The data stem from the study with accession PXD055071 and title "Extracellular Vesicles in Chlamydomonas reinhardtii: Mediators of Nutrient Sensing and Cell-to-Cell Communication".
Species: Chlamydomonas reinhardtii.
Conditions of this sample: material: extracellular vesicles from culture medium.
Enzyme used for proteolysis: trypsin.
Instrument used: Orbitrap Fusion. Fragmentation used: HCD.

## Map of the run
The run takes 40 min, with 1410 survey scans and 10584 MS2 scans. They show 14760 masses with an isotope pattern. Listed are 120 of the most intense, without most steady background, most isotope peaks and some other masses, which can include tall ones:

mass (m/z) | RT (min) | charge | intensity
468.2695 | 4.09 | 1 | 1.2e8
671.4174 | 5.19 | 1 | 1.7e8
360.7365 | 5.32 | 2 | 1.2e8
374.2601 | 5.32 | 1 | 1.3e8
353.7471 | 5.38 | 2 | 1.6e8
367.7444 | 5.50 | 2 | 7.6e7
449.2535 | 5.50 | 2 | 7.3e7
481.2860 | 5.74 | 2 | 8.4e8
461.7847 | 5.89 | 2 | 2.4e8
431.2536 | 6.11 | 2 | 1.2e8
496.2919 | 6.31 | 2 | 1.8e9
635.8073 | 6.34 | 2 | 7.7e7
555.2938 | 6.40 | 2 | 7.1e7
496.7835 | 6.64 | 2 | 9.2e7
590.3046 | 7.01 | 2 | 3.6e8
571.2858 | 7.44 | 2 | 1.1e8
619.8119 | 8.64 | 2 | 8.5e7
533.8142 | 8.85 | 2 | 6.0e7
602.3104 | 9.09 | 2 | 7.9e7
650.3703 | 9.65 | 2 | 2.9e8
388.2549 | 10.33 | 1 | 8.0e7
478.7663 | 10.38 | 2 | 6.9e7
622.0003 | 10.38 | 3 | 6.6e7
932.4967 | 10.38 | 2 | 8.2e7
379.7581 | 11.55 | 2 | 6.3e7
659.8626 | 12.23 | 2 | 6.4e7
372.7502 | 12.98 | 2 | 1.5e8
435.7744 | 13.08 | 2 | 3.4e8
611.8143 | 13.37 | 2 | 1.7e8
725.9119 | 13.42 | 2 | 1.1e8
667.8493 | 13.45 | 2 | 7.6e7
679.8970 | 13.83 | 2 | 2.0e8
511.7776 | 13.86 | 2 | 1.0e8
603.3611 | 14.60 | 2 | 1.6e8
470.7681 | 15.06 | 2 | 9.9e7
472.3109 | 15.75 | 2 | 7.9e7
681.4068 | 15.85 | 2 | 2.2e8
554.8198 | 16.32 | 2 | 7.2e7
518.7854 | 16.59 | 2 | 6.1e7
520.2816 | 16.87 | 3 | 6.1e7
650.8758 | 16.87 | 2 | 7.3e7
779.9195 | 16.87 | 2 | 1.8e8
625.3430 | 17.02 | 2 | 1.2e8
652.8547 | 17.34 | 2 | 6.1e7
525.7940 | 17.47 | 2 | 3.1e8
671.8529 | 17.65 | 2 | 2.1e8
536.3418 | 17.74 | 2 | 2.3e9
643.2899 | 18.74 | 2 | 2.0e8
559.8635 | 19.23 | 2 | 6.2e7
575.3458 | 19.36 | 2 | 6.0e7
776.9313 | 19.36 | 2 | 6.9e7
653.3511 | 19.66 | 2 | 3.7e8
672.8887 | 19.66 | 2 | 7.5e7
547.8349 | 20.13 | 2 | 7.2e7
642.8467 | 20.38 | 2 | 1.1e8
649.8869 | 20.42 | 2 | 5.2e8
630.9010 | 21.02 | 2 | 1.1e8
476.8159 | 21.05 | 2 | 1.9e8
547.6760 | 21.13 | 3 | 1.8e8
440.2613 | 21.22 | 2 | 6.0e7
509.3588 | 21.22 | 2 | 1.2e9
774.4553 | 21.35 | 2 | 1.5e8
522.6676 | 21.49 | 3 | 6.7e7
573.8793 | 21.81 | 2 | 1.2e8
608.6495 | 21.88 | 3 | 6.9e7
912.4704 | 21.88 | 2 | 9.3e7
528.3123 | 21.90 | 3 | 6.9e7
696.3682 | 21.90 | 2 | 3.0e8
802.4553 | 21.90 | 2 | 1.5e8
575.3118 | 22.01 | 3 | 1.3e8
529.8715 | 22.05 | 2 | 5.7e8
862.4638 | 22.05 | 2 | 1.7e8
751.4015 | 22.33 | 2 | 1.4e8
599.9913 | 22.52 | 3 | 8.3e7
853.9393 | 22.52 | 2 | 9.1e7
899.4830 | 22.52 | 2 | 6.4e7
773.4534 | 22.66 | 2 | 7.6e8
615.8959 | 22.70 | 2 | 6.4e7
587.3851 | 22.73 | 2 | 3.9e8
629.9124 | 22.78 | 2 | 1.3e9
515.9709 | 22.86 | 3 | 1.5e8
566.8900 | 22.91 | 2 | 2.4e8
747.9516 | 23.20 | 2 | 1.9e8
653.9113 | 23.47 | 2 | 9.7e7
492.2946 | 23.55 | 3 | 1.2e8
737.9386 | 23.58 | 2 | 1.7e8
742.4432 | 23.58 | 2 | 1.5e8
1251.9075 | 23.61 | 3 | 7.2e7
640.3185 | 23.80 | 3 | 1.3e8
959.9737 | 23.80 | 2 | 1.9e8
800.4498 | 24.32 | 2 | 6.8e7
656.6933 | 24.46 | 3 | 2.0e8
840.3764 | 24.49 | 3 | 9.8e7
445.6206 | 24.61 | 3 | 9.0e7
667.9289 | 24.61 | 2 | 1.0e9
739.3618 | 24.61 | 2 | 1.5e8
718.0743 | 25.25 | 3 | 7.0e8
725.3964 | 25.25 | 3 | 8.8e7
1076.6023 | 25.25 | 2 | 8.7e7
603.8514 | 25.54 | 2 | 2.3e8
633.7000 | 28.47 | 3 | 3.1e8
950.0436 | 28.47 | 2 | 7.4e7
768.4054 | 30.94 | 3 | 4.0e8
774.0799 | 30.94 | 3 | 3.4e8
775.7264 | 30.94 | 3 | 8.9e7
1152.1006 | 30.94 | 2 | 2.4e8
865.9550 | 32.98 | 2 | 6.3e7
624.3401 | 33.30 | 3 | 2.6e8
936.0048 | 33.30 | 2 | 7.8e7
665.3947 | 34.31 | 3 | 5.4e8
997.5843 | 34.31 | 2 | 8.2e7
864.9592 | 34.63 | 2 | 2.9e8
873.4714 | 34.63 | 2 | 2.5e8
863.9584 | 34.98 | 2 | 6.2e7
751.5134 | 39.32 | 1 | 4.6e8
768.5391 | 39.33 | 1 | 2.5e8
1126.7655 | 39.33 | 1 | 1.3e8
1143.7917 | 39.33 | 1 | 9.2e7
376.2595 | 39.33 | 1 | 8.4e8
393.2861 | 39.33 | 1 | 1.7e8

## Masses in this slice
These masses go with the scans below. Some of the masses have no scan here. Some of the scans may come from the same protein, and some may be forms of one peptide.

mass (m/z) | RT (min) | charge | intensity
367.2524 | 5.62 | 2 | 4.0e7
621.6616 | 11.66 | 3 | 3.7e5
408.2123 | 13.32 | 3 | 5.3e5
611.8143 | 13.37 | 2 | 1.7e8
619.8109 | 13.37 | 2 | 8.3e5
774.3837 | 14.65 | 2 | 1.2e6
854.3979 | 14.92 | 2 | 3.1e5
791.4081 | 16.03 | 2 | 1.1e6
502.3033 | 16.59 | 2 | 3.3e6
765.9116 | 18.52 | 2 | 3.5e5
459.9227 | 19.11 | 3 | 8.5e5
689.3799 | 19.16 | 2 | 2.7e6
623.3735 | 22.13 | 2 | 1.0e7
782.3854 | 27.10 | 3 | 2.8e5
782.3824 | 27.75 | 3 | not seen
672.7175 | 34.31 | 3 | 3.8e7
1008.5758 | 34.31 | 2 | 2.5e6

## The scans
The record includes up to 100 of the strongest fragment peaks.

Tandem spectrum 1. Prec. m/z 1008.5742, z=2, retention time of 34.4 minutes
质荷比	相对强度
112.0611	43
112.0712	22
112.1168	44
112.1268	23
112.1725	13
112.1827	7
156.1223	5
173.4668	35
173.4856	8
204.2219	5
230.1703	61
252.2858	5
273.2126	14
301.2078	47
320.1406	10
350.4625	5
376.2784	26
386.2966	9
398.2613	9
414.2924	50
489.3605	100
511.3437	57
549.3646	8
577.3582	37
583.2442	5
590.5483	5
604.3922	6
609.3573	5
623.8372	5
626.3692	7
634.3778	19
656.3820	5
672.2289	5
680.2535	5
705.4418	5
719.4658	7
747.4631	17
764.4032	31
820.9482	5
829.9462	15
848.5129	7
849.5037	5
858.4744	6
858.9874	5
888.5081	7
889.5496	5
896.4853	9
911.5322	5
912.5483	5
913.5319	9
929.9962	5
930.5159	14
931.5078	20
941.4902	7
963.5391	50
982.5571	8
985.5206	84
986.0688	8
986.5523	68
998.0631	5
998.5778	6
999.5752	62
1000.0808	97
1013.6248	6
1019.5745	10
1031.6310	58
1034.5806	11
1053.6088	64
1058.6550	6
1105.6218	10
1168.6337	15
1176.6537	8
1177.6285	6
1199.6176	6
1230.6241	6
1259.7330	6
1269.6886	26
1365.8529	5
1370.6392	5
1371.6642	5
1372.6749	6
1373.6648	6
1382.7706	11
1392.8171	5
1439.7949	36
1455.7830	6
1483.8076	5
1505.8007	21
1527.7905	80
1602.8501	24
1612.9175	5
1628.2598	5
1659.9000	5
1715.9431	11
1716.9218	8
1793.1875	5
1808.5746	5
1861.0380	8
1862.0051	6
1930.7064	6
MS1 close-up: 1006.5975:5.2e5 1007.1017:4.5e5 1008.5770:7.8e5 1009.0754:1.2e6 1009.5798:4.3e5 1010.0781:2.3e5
Ion assignments:
  230.1703 tag ion
  273.2126 a(1)
  301.2078 b(1)
  376.2784 y(1)
  386.2966 a(2)
  414.2924 b(2)
  489.3605 y(2)
  549.3646 a(3)
  577.3582 b(3)
  626.3692 y(3)
  634.3778 b(4)
  719.4658 a(5)
  747.4631 b(5)
  848.5129 b(6)
  858.4744 y(14)++
  911.5322 y(6)
  963.5391 b(7)
  999.5752 p-H2O++
  1000.0808 p-H2O++ isotope
  1034.5806 b(8)
  1053.6088 y(8)
  1105.6218 b(9)
  1168.6337 y(9)
  1176.6537 b(10)
  1269.6886 y(10)
  1382.7706 y(11)
  1439.7949 y(12)
  1527.7905 b(13)
  1602.8501 y(13)
  1715.9431 y(14)
First choice: (tmt)-ALYGLTDAAALTDLK(tmt) + a sodium ion in place of a proton (+21.982 Da) (site open)
ID confidence: high, 90%
Source protein: Flagellar associated protein (CHLRE_02g081050v5, A0A2K3E0J7)

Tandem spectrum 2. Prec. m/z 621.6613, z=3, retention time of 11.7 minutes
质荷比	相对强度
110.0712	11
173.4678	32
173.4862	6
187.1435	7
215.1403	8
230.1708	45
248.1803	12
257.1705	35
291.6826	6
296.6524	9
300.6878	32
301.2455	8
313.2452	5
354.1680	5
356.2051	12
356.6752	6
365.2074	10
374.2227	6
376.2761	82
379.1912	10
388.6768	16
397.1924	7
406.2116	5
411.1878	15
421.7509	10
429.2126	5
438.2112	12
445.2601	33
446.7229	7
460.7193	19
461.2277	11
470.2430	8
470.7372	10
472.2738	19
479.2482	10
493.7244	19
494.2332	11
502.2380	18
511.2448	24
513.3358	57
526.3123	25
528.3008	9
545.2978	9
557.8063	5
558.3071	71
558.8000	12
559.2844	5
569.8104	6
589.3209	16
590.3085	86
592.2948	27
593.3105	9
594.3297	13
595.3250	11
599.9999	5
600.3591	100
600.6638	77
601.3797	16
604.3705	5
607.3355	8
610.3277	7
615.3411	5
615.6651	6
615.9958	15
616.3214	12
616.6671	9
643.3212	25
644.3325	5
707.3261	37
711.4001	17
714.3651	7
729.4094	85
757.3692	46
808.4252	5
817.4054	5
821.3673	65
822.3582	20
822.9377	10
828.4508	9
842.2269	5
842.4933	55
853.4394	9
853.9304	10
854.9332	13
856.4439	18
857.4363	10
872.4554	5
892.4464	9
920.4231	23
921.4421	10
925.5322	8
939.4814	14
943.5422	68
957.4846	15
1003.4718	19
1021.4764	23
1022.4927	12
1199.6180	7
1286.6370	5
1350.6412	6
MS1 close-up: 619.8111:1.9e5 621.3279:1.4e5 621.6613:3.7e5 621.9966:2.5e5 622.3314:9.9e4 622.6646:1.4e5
Ion assignments:
  110.0712 imm(H)
  187.1435 internal-TL-CO
  215.1403 internal-TL
  230.1708 tag ion
  257.1705 y(2)++
  291.6826 y(3)-H2O++
  300.6878 y(3)++
  356.2051 y(4)-H2O++
  365.2074 y(4)++
  374.2227 b(2)
  376.2761 y(1)
  421.7509 y(5)++
  445.2601 b(3)
  472.2738 y(6)++
  513.3358 y(2)
  528.3008 b(4)-CH4SO
  592.2948 b(4)
  600.3591 y(3)
  615.6651 p-H2O+++
  643.3212 b(5)-CH4SO
  707.3261 b(5)
  711.4001 y(4)-H2O
  729.4094 y(4)
  757.3692 b(6)-CH4SO
  821.3673 b(6)
  842.4933 y(5)
  920.4231 b(7)
  925.5322 y(6)-H2O
  943.5422 y(6)
  957.4846 b(8)-CH4SO
  1003.4718 b(8)-H2O
  1021.4764 b(8)
  1199.6180 b(10)-CH4SO
  1286.6370 b(11)-CH4SO
  1350.6412 b(11)
First choice: (tmt)-SGAM(ox)DNVTLESHK(tmt)
ID confidence: very high, 99%
Source protein: Intraflagellar transport protein 144 (IFT144, A9XPA7)

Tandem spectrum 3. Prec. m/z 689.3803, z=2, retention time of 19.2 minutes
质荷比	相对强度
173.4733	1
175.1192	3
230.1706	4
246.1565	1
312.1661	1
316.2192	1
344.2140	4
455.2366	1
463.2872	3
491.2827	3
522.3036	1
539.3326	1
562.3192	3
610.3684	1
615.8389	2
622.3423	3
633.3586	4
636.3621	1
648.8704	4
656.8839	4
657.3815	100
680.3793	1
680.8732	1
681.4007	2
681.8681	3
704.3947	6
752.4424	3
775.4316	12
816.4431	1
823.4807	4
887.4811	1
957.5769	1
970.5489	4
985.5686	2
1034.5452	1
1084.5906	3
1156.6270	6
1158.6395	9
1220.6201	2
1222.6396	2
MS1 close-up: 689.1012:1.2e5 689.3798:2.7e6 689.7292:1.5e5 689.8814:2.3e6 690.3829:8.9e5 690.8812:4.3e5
Ion assignments:
  175.1192 y(1)
  230.1706 tag ion
  246.1565 y(2)
  316.2192 a(1)
  344.2140 b(1)
  463.2872 a(2)
  491.2827 b(2)
  539.3326 y(5)-CH4SO
  562.3192 b(3)
  610.3684 y(6)-CH4SO
  633.3586 b(4)
  657.3815 p-CH4SO++
  680.3793 p-H2O++
  680.8732 p-NH3++
  681.4007 y(7)-CH4SO
  704.3947 b(5)
  752.4424 y(8)-CH4SO
  775.4316 b(6)
  816.4431 y(8)
  823.4807 y(9)-CH4SO
  887.4811 y(9)
  957.5769 a(8)
  970.5489 y(10)-CH4SO
  985.5686 b(8)
  1034.5452 y(10)
First choice: (tmt)-NFAAAAPLM(ox)AR
ID confidence: very high, 99%
Source protein: Intraflagellar transport protein 144 (IFT144, A9XPA7)

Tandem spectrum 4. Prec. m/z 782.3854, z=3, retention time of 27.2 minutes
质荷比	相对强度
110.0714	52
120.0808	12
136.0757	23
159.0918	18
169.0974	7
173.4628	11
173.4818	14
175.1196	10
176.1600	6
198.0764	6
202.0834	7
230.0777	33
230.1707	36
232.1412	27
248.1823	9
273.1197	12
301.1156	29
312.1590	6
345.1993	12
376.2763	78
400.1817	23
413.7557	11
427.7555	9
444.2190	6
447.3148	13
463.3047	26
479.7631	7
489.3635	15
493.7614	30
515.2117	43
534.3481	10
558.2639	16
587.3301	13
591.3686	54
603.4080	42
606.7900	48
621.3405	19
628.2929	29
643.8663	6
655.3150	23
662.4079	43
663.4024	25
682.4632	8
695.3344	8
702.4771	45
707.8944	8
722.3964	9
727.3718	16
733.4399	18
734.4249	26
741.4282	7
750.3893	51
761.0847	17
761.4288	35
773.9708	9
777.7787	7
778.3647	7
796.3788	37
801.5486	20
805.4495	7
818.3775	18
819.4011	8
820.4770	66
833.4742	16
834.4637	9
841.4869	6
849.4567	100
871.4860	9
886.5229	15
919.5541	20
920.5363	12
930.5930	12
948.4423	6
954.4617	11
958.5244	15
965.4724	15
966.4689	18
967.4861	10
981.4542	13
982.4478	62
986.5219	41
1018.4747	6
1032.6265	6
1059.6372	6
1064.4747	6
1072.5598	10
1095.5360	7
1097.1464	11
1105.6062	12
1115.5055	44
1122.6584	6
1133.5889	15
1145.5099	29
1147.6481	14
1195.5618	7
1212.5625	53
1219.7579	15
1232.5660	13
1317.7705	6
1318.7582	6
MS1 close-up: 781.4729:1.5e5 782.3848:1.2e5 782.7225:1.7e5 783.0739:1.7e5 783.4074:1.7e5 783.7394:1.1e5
Ion assignments:
  110.0714 imm(H)
  120.0808 imm(F)
  136.0757 imm(Y)
  175.1196 y(1)
  230.1707 tag ion
  232.1412 y(2)
  444.2190 y(4)
  493.7614 b(6)++
  558.2639 y(5)
  606.7900 y(11)++
  621.3405 b(3)
  655.3150 y(6)
  722.3964 a(4)
  750.3893 b(4)
  818.3775 y(7)
  849.4567 b(5)
  958.5244 a(6)
  986.5219 b(6)
  1018.4747 y(9)
  1115.5055 y(10)
  1133.5889 b(7)
  1212.5625 y(11)
First choice: (tmt)-LYDEVHFPPAEYPNPDGR
ID confidence: very high, 99%
Source protein: Intraflagellar transport protein 144 (IFT144, A9XPA7)

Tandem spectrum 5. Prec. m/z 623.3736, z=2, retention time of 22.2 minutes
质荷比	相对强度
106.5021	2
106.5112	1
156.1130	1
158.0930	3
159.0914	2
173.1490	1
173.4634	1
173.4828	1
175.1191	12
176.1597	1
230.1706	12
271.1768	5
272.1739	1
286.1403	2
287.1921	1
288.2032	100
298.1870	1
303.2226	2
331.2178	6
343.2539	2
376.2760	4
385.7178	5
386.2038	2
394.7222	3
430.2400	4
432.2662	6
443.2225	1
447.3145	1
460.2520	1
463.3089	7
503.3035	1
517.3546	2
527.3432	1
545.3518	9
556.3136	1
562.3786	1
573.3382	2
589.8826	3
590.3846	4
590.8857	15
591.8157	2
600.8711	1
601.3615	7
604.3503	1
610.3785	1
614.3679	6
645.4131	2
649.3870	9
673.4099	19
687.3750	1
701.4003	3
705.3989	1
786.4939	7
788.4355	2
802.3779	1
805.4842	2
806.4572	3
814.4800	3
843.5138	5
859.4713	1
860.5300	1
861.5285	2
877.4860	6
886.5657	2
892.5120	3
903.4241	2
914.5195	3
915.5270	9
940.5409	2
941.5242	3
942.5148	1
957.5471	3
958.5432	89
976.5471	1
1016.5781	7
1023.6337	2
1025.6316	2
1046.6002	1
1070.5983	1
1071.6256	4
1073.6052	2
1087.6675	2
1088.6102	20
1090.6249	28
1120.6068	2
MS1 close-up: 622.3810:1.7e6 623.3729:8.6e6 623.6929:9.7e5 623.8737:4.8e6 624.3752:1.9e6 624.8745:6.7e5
Ion assignments:
  158.0930 y(1)-NH3
  175.1191 y(1)
  230.1706 tag ion
  271.1768 y(2)-NH3
  286.1403 internal-LGD
  288.2032 y(2)
  303.2226 a(1)
  331.2178 b(1)
  386.2038 y(3)-NH3
  432.2662 b(2)
  443.2225 y(4)-NH3
  460.2520 y(4)
  517.3546 a(3)
  527.3432 b(3)-H2O
  545.3518 b(3)
  556.3136 y(5)-NH3
  573.3382 y(5)
  614.3679 p-H2O++
  645.4131 a(4)
  673.4099 b(4)
  701.4003 y(6)
  786.4939 b(5)
  814.4800 y(7)
  843.5138 b(6)
  915.5270 y(8)
  941.5242 b(7)-NH3
  958.5432 b(7)
  1071.6256 b(8)
First choice: (tmt)-TTLQLGDLR
ID confidence: very high, 99%
Source protein: Intraflagellar transport protein 144 (IFT144, A9XPA7)

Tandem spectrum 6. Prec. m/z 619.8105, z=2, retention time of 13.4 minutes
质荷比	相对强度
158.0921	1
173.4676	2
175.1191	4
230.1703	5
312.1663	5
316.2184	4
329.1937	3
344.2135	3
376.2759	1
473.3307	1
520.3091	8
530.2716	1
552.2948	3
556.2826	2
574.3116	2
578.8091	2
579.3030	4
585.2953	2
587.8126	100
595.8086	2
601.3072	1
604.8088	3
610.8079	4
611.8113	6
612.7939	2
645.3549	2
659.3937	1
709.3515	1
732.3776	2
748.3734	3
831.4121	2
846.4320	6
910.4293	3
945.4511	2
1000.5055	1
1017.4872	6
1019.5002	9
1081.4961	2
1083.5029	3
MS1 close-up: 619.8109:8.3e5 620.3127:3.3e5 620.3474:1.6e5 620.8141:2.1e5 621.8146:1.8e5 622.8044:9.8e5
Ion assignments:
  158.0921 y(1)-NH3
  175.1191 y(1)
  230.1703 tag ion
  312.1663 y(3)-NH3
  316.2184 a(1)
  329.1937 y(3)
  344.2135 b(1)
  530.2716 y(5)
  587.8126 p-CH4SO++
  601.3072 y(6)
  610.8079 p-H2O++
  645.3549 b(4)-CH4SO
  709.3515 b(4)
  748.3734 y(7)
  831.4121 y(8)-CH4SO
  846.4320 b(6)-CH4SO
  910.4293 b(6)
  1000.5055 b(8)-CH4SO
First choice: (tmt)-NM(ox)FASNPGR
ID confidence: very high, 99%
Source protein: Flagellar associated protein (CHLRE_02g081050v5, A0A2K3E0J7)

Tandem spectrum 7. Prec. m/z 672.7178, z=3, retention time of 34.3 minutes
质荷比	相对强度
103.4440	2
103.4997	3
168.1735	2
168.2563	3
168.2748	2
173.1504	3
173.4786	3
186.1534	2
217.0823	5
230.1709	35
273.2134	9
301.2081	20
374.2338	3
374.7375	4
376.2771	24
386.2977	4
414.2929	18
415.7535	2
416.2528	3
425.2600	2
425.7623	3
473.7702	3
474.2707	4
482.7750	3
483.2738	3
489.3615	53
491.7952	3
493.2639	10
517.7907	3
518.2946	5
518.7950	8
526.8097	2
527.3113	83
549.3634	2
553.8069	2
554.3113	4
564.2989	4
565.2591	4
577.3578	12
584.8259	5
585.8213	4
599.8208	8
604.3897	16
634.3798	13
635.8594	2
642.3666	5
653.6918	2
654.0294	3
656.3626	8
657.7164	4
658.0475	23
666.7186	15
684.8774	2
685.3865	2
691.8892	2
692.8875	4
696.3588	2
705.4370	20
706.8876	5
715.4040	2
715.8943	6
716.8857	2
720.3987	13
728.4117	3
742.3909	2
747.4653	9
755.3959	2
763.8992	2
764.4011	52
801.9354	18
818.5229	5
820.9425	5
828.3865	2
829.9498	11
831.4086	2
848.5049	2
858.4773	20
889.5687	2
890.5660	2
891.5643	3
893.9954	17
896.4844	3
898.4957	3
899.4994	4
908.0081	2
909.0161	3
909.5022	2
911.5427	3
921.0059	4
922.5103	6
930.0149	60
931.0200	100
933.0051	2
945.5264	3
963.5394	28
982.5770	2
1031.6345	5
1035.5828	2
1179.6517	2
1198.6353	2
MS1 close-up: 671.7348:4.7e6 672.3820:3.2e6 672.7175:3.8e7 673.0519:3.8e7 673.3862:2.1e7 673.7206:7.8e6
Ion assignments: -
First choice: no peptide assigned

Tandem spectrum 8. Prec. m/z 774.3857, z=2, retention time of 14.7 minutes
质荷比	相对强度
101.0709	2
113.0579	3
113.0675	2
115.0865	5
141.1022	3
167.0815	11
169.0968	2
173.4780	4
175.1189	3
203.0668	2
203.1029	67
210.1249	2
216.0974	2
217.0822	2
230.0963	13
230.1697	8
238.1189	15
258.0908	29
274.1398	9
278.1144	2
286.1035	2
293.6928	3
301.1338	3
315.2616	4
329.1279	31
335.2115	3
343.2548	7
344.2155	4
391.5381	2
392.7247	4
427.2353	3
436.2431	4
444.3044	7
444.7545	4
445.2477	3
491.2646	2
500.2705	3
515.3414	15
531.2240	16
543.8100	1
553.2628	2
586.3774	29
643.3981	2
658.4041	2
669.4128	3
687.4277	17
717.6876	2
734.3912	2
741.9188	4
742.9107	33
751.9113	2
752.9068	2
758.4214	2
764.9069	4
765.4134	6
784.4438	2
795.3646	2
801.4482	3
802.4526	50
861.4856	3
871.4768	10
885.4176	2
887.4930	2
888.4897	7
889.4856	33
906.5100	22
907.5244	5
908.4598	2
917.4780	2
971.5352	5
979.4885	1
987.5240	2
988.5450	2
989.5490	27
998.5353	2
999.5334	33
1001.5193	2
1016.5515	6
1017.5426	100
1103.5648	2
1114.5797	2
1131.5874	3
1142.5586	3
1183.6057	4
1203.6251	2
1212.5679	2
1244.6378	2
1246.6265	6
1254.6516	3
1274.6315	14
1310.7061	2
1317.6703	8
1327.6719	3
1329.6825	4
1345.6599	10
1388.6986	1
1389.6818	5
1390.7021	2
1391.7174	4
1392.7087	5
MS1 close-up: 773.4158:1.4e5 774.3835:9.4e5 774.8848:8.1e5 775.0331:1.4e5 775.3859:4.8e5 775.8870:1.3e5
Ion assignments:
  101.0709 imm(Q)
  141.1022 internal-AP-CO
  169.0968 internal-AP
  203.0668 internal-DS
  203.1029 y(2)
  216.0974 internal-SQ
  217.0822 internal-TD
  230.0963 internal-PC(cam)-CO
  230.1697 tag ion
  258.0908 internal-PC(cam)
  274.1398 y(3)
  315.2616 a(1)
  329.1279 internal-PC(cam)A
  343.2548 b(1)
  444.3044 b(2)
  515.3414 b(3)
  531.2240 y(5)
  586.3774 b(4)
  669.4128 b(5)-H2O
  687.4277 b(5)
  784.4438 b(6)-H2O
  802.4526 b(6)
  861.4856 a(7)
  871.4768 b(7)-H2O
  889.4856 b(7)
  989.5490 a(8)
  999.5334 b(8)-H2O
  1017.5426 b(8)
  1246.6265 a(10)
  1274.6315 b(10)
  1317.6703 a(11)
  1345.6599 b(11)
First choice: (tmt)-LTAATDSQPC(cam)APS
ID confidence: very high, 99%
Source protein: Flagellar associated protein (CHLRE_02g081050v5, A0A2K3E0J7)

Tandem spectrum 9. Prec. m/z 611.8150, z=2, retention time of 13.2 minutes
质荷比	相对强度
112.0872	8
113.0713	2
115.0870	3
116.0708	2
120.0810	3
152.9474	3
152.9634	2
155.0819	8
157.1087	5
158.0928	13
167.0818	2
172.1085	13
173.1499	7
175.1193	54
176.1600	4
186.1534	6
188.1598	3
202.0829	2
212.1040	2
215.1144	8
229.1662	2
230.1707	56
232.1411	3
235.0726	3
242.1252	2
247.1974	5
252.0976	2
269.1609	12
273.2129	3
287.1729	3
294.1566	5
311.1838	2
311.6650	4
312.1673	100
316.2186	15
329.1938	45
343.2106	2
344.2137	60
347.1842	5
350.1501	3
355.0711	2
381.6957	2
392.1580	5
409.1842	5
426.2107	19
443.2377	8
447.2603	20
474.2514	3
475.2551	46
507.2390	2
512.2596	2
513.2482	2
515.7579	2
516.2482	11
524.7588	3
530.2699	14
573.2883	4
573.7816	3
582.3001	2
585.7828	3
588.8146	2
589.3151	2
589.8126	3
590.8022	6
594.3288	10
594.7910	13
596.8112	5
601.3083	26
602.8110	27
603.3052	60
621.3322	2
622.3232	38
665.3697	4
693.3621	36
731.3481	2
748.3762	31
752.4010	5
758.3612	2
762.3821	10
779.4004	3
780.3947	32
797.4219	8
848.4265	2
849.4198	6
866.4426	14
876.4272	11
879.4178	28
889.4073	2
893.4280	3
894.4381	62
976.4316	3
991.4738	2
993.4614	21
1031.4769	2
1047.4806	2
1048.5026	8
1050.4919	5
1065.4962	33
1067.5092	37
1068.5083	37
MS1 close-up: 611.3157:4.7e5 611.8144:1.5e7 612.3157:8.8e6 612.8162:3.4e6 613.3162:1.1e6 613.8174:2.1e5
Compared with scan 6, this peptide measures about 15.99 Da lighter. The peaks in common include scan 6's b(1), y(1), y(3), y(5), y(6) and y(7). Shifted by that mass: scan 6's b(4) to 693.3621, b(6) to 894.4381.
Ion assignments:
  112.0872 imm(R-NH3)
  120.0810 imm(F)
  155.0819 internal-PG
  157.1087 y(1)-H2O
  158.0928 y(1)-NH3
  175.1193 y(1)
  202.0829 internal-SN
  212.1040 internal-NP
  215.1144 y(2)-NH3
  230.1707 tag ion
  232.1411 y(2)
  311.1838 y(3)-H2O
  312.1673 y(3)-NH3
  316.2186 a(1)
  329.1938 y(3)
  344.2137 b(1)
  426.2107 y(4)-NH3
  443.2377 y(4)
  447.2603 a(2)
  475.2551 b(2)
  512.2596 y(5)-H2O
  513.2482 y(5)-NH3
  530.2699 y(5)
  594.3288 a(3)
  601.3083 y(6)
  602.8110 p-H2O++
  603.3052 p-NH3++
  622.3232 b(3)
  665.3697 a(4)
  693.3621 b(4)
  731.3481 y(7)-NH3
  748.3762 y(7)
  752.4010 a(5)
  762.3821 b(5)-H2O
  780.3947 b(5)
  866.4426 a(6)
  876.4272 b(6)-H2O
  879.4178 y(8)
  894.4381 b(6)
  1031.4769 b(8)-NH3
  1048.5026 b(8)
First choice: (tmt)-NMFASNPGR
ID confidence: very high, 99%
Source protein: Flagellar associated protein (CHLRE_02g081050v5, A0A2K3E0J7)

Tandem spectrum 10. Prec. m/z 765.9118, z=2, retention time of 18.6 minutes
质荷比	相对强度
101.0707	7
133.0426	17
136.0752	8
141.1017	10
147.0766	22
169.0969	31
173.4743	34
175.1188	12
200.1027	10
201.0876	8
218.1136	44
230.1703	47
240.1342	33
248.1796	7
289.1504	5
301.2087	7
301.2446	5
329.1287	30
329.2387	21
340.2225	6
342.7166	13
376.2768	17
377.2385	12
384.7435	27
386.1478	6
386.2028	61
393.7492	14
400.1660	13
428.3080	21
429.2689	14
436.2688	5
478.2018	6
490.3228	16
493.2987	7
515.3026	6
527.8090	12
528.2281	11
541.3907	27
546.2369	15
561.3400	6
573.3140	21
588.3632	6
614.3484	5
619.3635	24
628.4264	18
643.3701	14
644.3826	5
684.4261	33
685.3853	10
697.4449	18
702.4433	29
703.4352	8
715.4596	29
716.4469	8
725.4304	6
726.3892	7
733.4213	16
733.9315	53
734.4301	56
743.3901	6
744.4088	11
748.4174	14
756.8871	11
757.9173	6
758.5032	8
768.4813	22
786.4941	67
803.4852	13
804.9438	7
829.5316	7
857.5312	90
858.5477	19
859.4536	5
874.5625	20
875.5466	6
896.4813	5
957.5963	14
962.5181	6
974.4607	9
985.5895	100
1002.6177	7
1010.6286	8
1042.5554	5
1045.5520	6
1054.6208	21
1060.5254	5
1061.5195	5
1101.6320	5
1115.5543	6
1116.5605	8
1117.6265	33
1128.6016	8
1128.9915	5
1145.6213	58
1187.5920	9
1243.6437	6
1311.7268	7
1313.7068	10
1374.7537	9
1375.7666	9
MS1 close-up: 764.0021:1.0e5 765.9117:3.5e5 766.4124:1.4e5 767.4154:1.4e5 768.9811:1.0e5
Ion assignments:
  101.0707 imm(Q)
  133.0426 imm(C(cam))
  147.0766 y(1)
  200.1027 y(2)-H2O
  201.0876 y(2)-NH3
  218.1136 y(2)
  230.1703 tag ion
  240.1342 internal-PAA
  289.1504 y(3)
  301.2446 a(1)
  329.1287 internal-C(cam)PA
  329.2387 b(1)
  386.1478 internal-QC(cam)P
  386.2028 y(4)
  400.1660 internal-C(cam)PAA
  428.3080 b(2)
  541.3907 b(3)
  546.2369 y(5)
  628.4264 b(4)
  697.4449 b(5)-H2O
  715.4596 b(5)
  758.5032 a(6)
  768.4813 b(6)-H2O
  786.4941 b(6)
  829.5316 a(7)
  857.5312 b(7)
  957.5963 a(8)
  985.5895 b(8)
  1117.6265 a(9)
  1128.6016 b(9)-NH3
  1145.6213 b(9)
  1313.7068 b(11)
First choice: (tmt)-VVLSSAAQC(cam)PAAQ
ID confidence: very high, 99%
Source protein: Flagellar associated protein (CHLRE_02g081050v5, A0A2K3E0J7)

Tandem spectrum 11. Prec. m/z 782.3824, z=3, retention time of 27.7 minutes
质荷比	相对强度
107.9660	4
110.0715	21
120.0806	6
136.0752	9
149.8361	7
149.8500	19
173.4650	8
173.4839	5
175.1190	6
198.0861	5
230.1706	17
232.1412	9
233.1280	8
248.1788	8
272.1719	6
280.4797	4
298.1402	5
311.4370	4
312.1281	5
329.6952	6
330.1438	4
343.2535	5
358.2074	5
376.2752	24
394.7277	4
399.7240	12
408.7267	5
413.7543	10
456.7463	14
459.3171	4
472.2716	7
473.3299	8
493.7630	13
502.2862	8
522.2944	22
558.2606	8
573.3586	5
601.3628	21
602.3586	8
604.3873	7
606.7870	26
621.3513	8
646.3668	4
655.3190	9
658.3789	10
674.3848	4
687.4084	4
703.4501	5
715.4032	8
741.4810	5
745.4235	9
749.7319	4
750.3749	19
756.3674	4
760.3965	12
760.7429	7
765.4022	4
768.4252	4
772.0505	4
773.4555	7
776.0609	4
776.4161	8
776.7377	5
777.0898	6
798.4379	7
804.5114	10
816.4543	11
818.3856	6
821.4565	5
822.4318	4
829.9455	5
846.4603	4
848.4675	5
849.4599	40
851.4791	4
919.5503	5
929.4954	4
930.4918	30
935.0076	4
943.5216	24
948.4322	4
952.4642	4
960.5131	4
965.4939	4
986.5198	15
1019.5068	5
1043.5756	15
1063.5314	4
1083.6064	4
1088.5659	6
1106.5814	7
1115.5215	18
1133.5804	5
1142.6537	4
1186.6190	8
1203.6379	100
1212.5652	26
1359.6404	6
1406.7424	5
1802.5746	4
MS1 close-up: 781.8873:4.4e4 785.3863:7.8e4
Same precursor as scan 4. Recurring here: scan 4's y(1), y(2), y(5), y(6), y(7), y(10), y(11) and y(11)++.
Ion assignments:
  110.0715 imm(H)
  120.0806 imm(F)
  136.0752 imm(Y)
  175.1190 y(1)
  230.1706 tag ion
  232.1412 y(2)
  298.1402 internal-PAE
  330.1438 y(3)-NH3
  343.2535 b(1)
  493.7630 b(6)++
  558.2606 y(5)
  606.7870 y(11)++
  621.3513 b(3)
  655.3190 y(6)
  750.3749 b(4)
  818.3856 y(7)
  849.4599 b(5)
  986.5198 b(6)
  1115.5215 y(10)
  1133.5804 b(7)
  1212.5652 y(11)
  1359.6404 y(12)
First choice: (tmt)-LYDEVHFPPAEYPNPDGR
ID confidence: very high, 99%
Source protein: Intraflagellar transport protein 144 (IFT144, A9XPA7)

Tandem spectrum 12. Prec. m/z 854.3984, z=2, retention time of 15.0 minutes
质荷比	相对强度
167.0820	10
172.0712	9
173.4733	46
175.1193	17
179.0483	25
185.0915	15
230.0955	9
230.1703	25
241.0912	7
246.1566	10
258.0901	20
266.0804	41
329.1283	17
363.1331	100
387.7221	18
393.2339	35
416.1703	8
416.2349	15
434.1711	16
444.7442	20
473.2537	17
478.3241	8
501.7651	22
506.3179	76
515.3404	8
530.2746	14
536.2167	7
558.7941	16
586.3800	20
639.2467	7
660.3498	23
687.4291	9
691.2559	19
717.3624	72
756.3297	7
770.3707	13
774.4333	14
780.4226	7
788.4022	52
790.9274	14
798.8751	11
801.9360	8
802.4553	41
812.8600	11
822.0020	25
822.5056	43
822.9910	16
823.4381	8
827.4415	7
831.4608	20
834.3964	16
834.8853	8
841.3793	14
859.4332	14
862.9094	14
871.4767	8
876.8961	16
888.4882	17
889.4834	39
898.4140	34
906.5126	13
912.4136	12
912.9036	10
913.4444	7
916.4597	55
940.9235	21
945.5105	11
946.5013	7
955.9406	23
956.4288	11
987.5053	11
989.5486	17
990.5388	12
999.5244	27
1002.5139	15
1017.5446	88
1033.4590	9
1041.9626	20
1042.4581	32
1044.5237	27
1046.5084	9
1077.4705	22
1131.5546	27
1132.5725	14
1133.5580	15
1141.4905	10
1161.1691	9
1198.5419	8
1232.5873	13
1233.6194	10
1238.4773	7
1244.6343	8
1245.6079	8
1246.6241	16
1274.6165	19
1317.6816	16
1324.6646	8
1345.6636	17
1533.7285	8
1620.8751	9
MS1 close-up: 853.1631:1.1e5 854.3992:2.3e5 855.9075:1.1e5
Compared with scan 8, the neutral mass is about 160.03 Da heavier. Recurring here: scan 8's b(3), b(4), b(5), b(6), b(7), b(8), b(10) and b(11). Moved by the same mass: scan 8's y(2) to 363.1331 (y(3) here), y(3) to 434.1711 (y(4) here), y(5) to 691.2559 (y(6) here).
Ion assignments:
  179.0483 y(1)
  230.1703 tag ion
  266.0804 y(2)
  329.1283 internal-PC(cam)A
  363.1331 y(3)
  434.1711 y(4)
  515.3404 b(3)
  586.3800 b(4)
  687.4291 b(5)
  691.2559 y(6)
  802.4553 b(6)
  871.4767 b(7)-H2O
  889.4834 b(7)
  989.5486 a(8)
  999.5244 b(8)-H2O
  1017.5446 b(8)
  1246.6241 a(10)
  1274.6165 b(10)
  1345.6636 b(11)
First choice: (tmt)-LTAATDSQPC(cam)APSC(cam)
ID confidence: very high, 99%
Source protein: Flagellar associated protein (CHLRE_02g081050v5, A0A2K3E0J7)

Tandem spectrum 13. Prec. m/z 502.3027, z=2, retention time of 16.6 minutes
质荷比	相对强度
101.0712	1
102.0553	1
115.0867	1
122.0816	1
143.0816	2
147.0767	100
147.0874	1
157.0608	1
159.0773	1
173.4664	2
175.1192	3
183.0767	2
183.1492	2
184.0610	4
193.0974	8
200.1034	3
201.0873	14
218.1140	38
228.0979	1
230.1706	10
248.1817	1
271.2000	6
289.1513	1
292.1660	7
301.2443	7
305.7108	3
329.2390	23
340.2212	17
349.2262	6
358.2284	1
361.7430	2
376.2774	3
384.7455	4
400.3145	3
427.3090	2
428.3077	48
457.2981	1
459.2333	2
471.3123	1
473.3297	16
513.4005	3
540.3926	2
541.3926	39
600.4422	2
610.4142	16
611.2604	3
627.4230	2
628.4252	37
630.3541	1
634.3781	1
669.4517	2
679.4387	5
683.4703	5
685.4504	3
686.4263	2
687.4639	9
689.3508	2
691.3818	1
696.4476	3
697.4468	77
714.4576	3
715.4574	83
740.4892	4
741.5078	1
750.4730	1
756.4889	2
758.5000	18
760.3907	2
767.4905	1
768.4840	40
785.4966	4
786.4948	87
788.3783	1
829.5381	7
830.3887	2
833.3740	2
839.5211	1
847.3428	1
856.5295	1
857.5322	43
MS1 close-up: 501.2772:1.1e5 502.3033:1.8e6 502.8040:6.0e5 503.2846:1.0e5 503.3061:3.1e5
Relative to scan 10, the neutral mass is about 527.22 Da lighter. Shared peaks include that scan's b(3), b(4), b(5), b(6), b(7), y(1), y(2) and y(3).
Ion assignments:
  101.0712 imm(Q)
  115.0867 internal-AA-CO
  143.0816 internal-AA
  147.0767 y(1)
  159.0773 internal-SA
  200.1034 y(2)-H2O
  201.0873 y(2)-NH3
  218.1140 y(2)
  230.1706 tag ion
  289.1513 y(3)
  301.2443 a(1)
  329.2390 b(1)
  400.3145 a(2)
  428.3077 b(2)
  513.4005 a(3)
  541.3926 b(3)
  610.4142 b(4)-H2O
  628.4252 b(4)
  687.4639 a(5)
  697.4468 b(5)-H2O
  715.4574 b(5)
  758.5000 a(6)
  768.4840 b(6)-H2O
  786.4948 b(6)
  829.5381 a(7)
  839.5211 b(7)-H2O
  857.5322 b(7)
First choice: (tmt)-VVLSSAAQ
ID confidence: very high, 99%
Source protein: Flagellar associated protein (CHLRE_02g081050v5, A0A2K3E0J7)

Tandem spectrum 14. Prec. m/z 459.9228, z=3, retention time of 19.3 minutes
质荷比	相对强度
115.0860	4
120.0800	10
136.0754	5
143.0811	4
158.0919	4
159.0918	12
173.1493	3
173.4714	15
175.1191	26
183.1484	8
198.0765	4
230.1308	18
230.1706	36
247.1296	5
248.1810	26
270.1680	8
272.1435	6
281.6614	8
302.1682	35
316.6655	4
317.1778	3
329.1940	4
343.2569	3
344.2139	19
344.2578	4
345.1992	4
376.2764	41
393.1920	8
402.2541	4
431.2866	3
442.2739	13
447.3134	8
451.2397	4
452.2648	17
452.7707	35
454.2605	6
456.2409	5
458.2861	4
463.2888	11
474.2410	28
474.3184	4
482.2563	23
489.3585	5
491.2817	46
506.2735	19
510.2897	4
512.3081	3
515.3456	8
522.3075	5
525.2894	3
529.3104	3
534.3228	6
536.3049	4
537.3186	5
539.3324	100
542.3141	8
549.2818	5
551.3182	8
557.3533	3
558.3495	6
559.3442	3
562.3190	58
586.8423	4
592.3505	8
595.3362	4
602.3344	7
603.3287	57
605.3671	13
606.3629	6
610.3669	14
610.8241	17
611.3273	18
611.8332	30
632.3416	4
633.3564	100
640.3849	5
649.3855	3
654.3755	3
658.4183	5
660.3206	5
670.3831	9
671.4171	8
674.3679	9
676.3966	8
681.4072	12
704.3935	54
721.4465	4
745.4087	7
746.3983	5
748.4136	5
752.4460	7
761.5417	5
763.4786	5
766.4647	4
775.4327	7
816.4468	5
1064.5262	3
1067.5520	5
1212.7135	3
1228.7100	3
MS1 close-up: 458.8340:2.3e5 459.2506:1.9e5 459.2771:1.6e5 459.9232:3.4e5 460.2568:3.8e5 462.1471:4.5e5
The same neutral mass as scan 3, at another charge and at about the same time. The peaks in common include scan 3's b(1), b(2), b(3), b(4), b(5), b(6), y(1) and y(8).
Ion assignments:
  120.0800 imm(F)
  158.0919 y(1)-NH3
  175.1191 y(1)
  230.1706 tag ion
  270.1680 y(5)-CH4SO++
  302.1682 y(5)++
  329.1940 y(3)-CH4SO
  344.2139 b(1)
  393.1920 y(3)
  463.2888 a(2)
  491.2817 b(2)
  506.2735 y(4)
  534.3228 a(3)
  539.3324 y(5)-CH4SO
  562.3190 b(3)
  603.3287 y(5)
  610.3669 y(6)-CH4SO
  633.3564 b(4)
  674.3679 y(6)
  676.3966 a(5)
  681.4072 y(7)-CH4SO
  704.3935 b(5)
  745.4087 y(7)
  752.4460 y(8)-CH4SO
  775.4327 b(6)
  816.4468 y(8)
First choice: (tmt)-NFAAAAPLM(ox)AR
ID confidence: very high, 99%
Source protein: Intraflagellar transport protein 144 (IFT144, A9XPA7)

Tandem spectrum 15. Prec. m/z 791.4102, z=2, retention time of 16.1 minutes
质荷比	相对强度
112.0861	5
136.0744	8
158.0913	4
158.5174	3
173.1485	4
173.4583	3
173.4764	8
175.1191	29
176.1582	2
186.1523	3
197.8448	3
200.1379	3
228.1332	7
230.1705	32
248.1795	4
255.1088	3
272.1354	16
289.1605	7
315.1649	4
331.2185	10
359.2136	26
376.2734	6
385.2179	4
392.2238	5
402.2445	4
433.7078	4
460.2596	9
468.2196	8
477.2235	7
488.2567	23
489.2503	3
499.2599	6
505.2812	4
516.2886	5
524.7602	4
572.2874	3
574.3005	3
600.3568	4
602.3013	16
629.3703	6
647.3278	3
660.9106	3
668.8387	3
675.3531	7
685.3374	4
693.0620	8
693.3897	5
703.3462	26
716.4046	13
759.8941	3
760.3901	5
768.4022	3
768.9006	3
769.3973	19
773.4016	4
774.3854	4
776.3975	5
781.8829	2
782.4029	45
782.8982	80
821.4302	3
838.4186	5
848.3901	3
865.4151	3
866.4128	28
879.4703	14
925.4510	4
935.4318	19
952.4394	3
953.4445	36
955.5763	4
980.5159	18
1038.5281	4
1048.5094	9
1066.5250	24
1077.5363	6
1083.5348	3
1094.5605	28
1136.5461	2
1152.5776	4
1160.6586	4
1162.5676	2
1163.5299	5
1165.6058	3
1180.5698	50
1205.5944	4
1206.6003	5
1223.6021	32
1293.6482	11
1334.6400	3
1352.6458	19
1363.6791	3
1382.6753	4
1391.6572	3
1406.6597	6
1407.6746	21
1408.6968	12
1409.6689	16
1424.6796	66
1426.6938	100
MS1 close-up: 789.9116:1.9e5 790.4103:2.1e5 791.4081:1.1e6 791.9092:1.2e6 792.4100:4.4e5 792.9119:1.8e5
Ion assignments:
  112.0861 imm(R-NH3)
  136.0744 imm(Y)
  158.0913 y(1)-NH3
  175.1191 y(1)
  200.1379 internal-LN-CO
  228.1332 internal-LN
  230.1705 tag ion
  272.1354 y(2)-NH3
  289.1605 y(2)
  315.1649 internal-SLN
  331.2185 a(1)
  359.2136 b(1)
  385.2179 y(3)-NH3
  402.2445 y(3)
  460.2596 a(2)
  488.2567 b(2)
  499.2599 y(4)-NH3
  516.2886 y(4)
  574.3005 a(3)
  602.3013 b(3)
  629.3703 y(5)
  675.3531 a(4)
  685.3374 b(4)-H2O
  703.3462 b(4)
  716.4046 y(6)
  782.4029 p-H2O++
  782.8982 p-NH3++
  838.4186 a(5)
  848.3901 b(5)-H2O
  866.4128 b(5)
  879.4703 y(7)
  925.4510 a(6)
  935.4318 b(6)-H2O
  953.4445 b(6)
  980.5159 y(8)
  1038.5281 a(7)
  1048.5094 b(7)-H2O
  1066.5250 b(7)
  1077.5363 y(9)-NH3
  1094.5605 y(9)
  1152.5776 a(8)
  1162.5676 b(8)-H2O
  1163.5299 b(8)-NH3
  1180.5698 b(8)
  1205.5944 y(10)-H2O
  1206.6003 y(10)-H2O isotope
  1223.6021 y(10)
  1293.6482 b(9)
First choice: (tmt)-EENTYSLNINR
ID confidence: very high, 99%
Source protein: Intraflagellar transport protein 144 (IFT144, A9XPA7)

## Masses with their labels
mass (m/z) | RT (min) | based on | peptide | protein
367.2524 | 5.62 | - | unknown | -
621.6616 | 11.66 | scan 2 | (tmt)-SGAM(ox)DNVTLESHK(tmt) | IFT144
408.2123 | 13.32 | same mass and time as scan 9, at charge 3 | (tmt)-NMFASNPGR | Flagellar associated protein (A0A2K3E0J7)
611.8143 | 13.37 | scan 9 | (tmt)-NMFASNPGR | Flagellar associated protein (A0A2K3E0J7)
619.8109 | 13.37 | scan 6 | (tmt)-NM(ox)FASNPGR | Flagellar associated protein (A0A2K3E0J7)
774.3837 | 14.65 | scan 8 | (tmt)-LTAATDSQPC(cam)APS | Flagellar associated protein (A0A2K3E0J7)
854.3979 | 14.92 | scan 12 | (tmt)-LTAATDSQPC(cam)APSC(cam) | Flagellar associated protein (A0A2K3E0J7)
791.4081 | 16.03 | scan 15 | (tmt)-EENTYSLNINR | IFT144
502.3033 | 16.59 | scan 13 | (tmt)-VVLSSAAQ | Flagellar associated protein (A0A2K3E0J7)
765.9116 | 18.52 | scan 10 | (tmt)-VVLSSAAQC(cam)PAAQ | Flagellar associated protein (A0A2K3E0J7)
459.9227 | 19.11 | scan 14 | (tmt)-NFAAAAPLM(ox)AR | IFT144
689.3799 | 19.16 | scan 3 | (tmt)-NFAAAAPLM(ox)AR | IFT144
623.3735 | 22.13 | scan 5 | (tmt)-TTLQLGDLR | IFT144
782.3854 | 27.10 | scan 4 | (tmt)-LYDEVHFPPAEYPNPDGR | IFT144
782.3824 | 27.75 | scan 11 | (tmt)-LYDEVHFPPAEYPNPDGR | IFT144
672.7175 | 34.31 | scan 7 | unknown | -
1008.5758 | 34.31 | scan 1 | (tmt)-ALYGLTDAAALTDLK(tmt) with a sodium ion in place of a proton (+21.982 Da) (unlocalised) | Flagellar associated protein (A0A2K3E0J7)

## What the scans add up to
- Scans 1, 6, 8, 9, 10, 12 and 13: 6 peptides of Flagellar associated protein (CHLRE_02g081050v5, A0A2K3E0J7). These scans cover residues 358-372, 432-453 and 475-488 of its 529 residues.
- Scans 2, 3, 4, 5, 11, 14 and 15: 5 peptides of Intraflagellar transport protein 144 (IFT144, A9XPA7). These scans cover residues 46-63, 210-220, 634-646, 838-846 and 899-909 of its 1367 residues.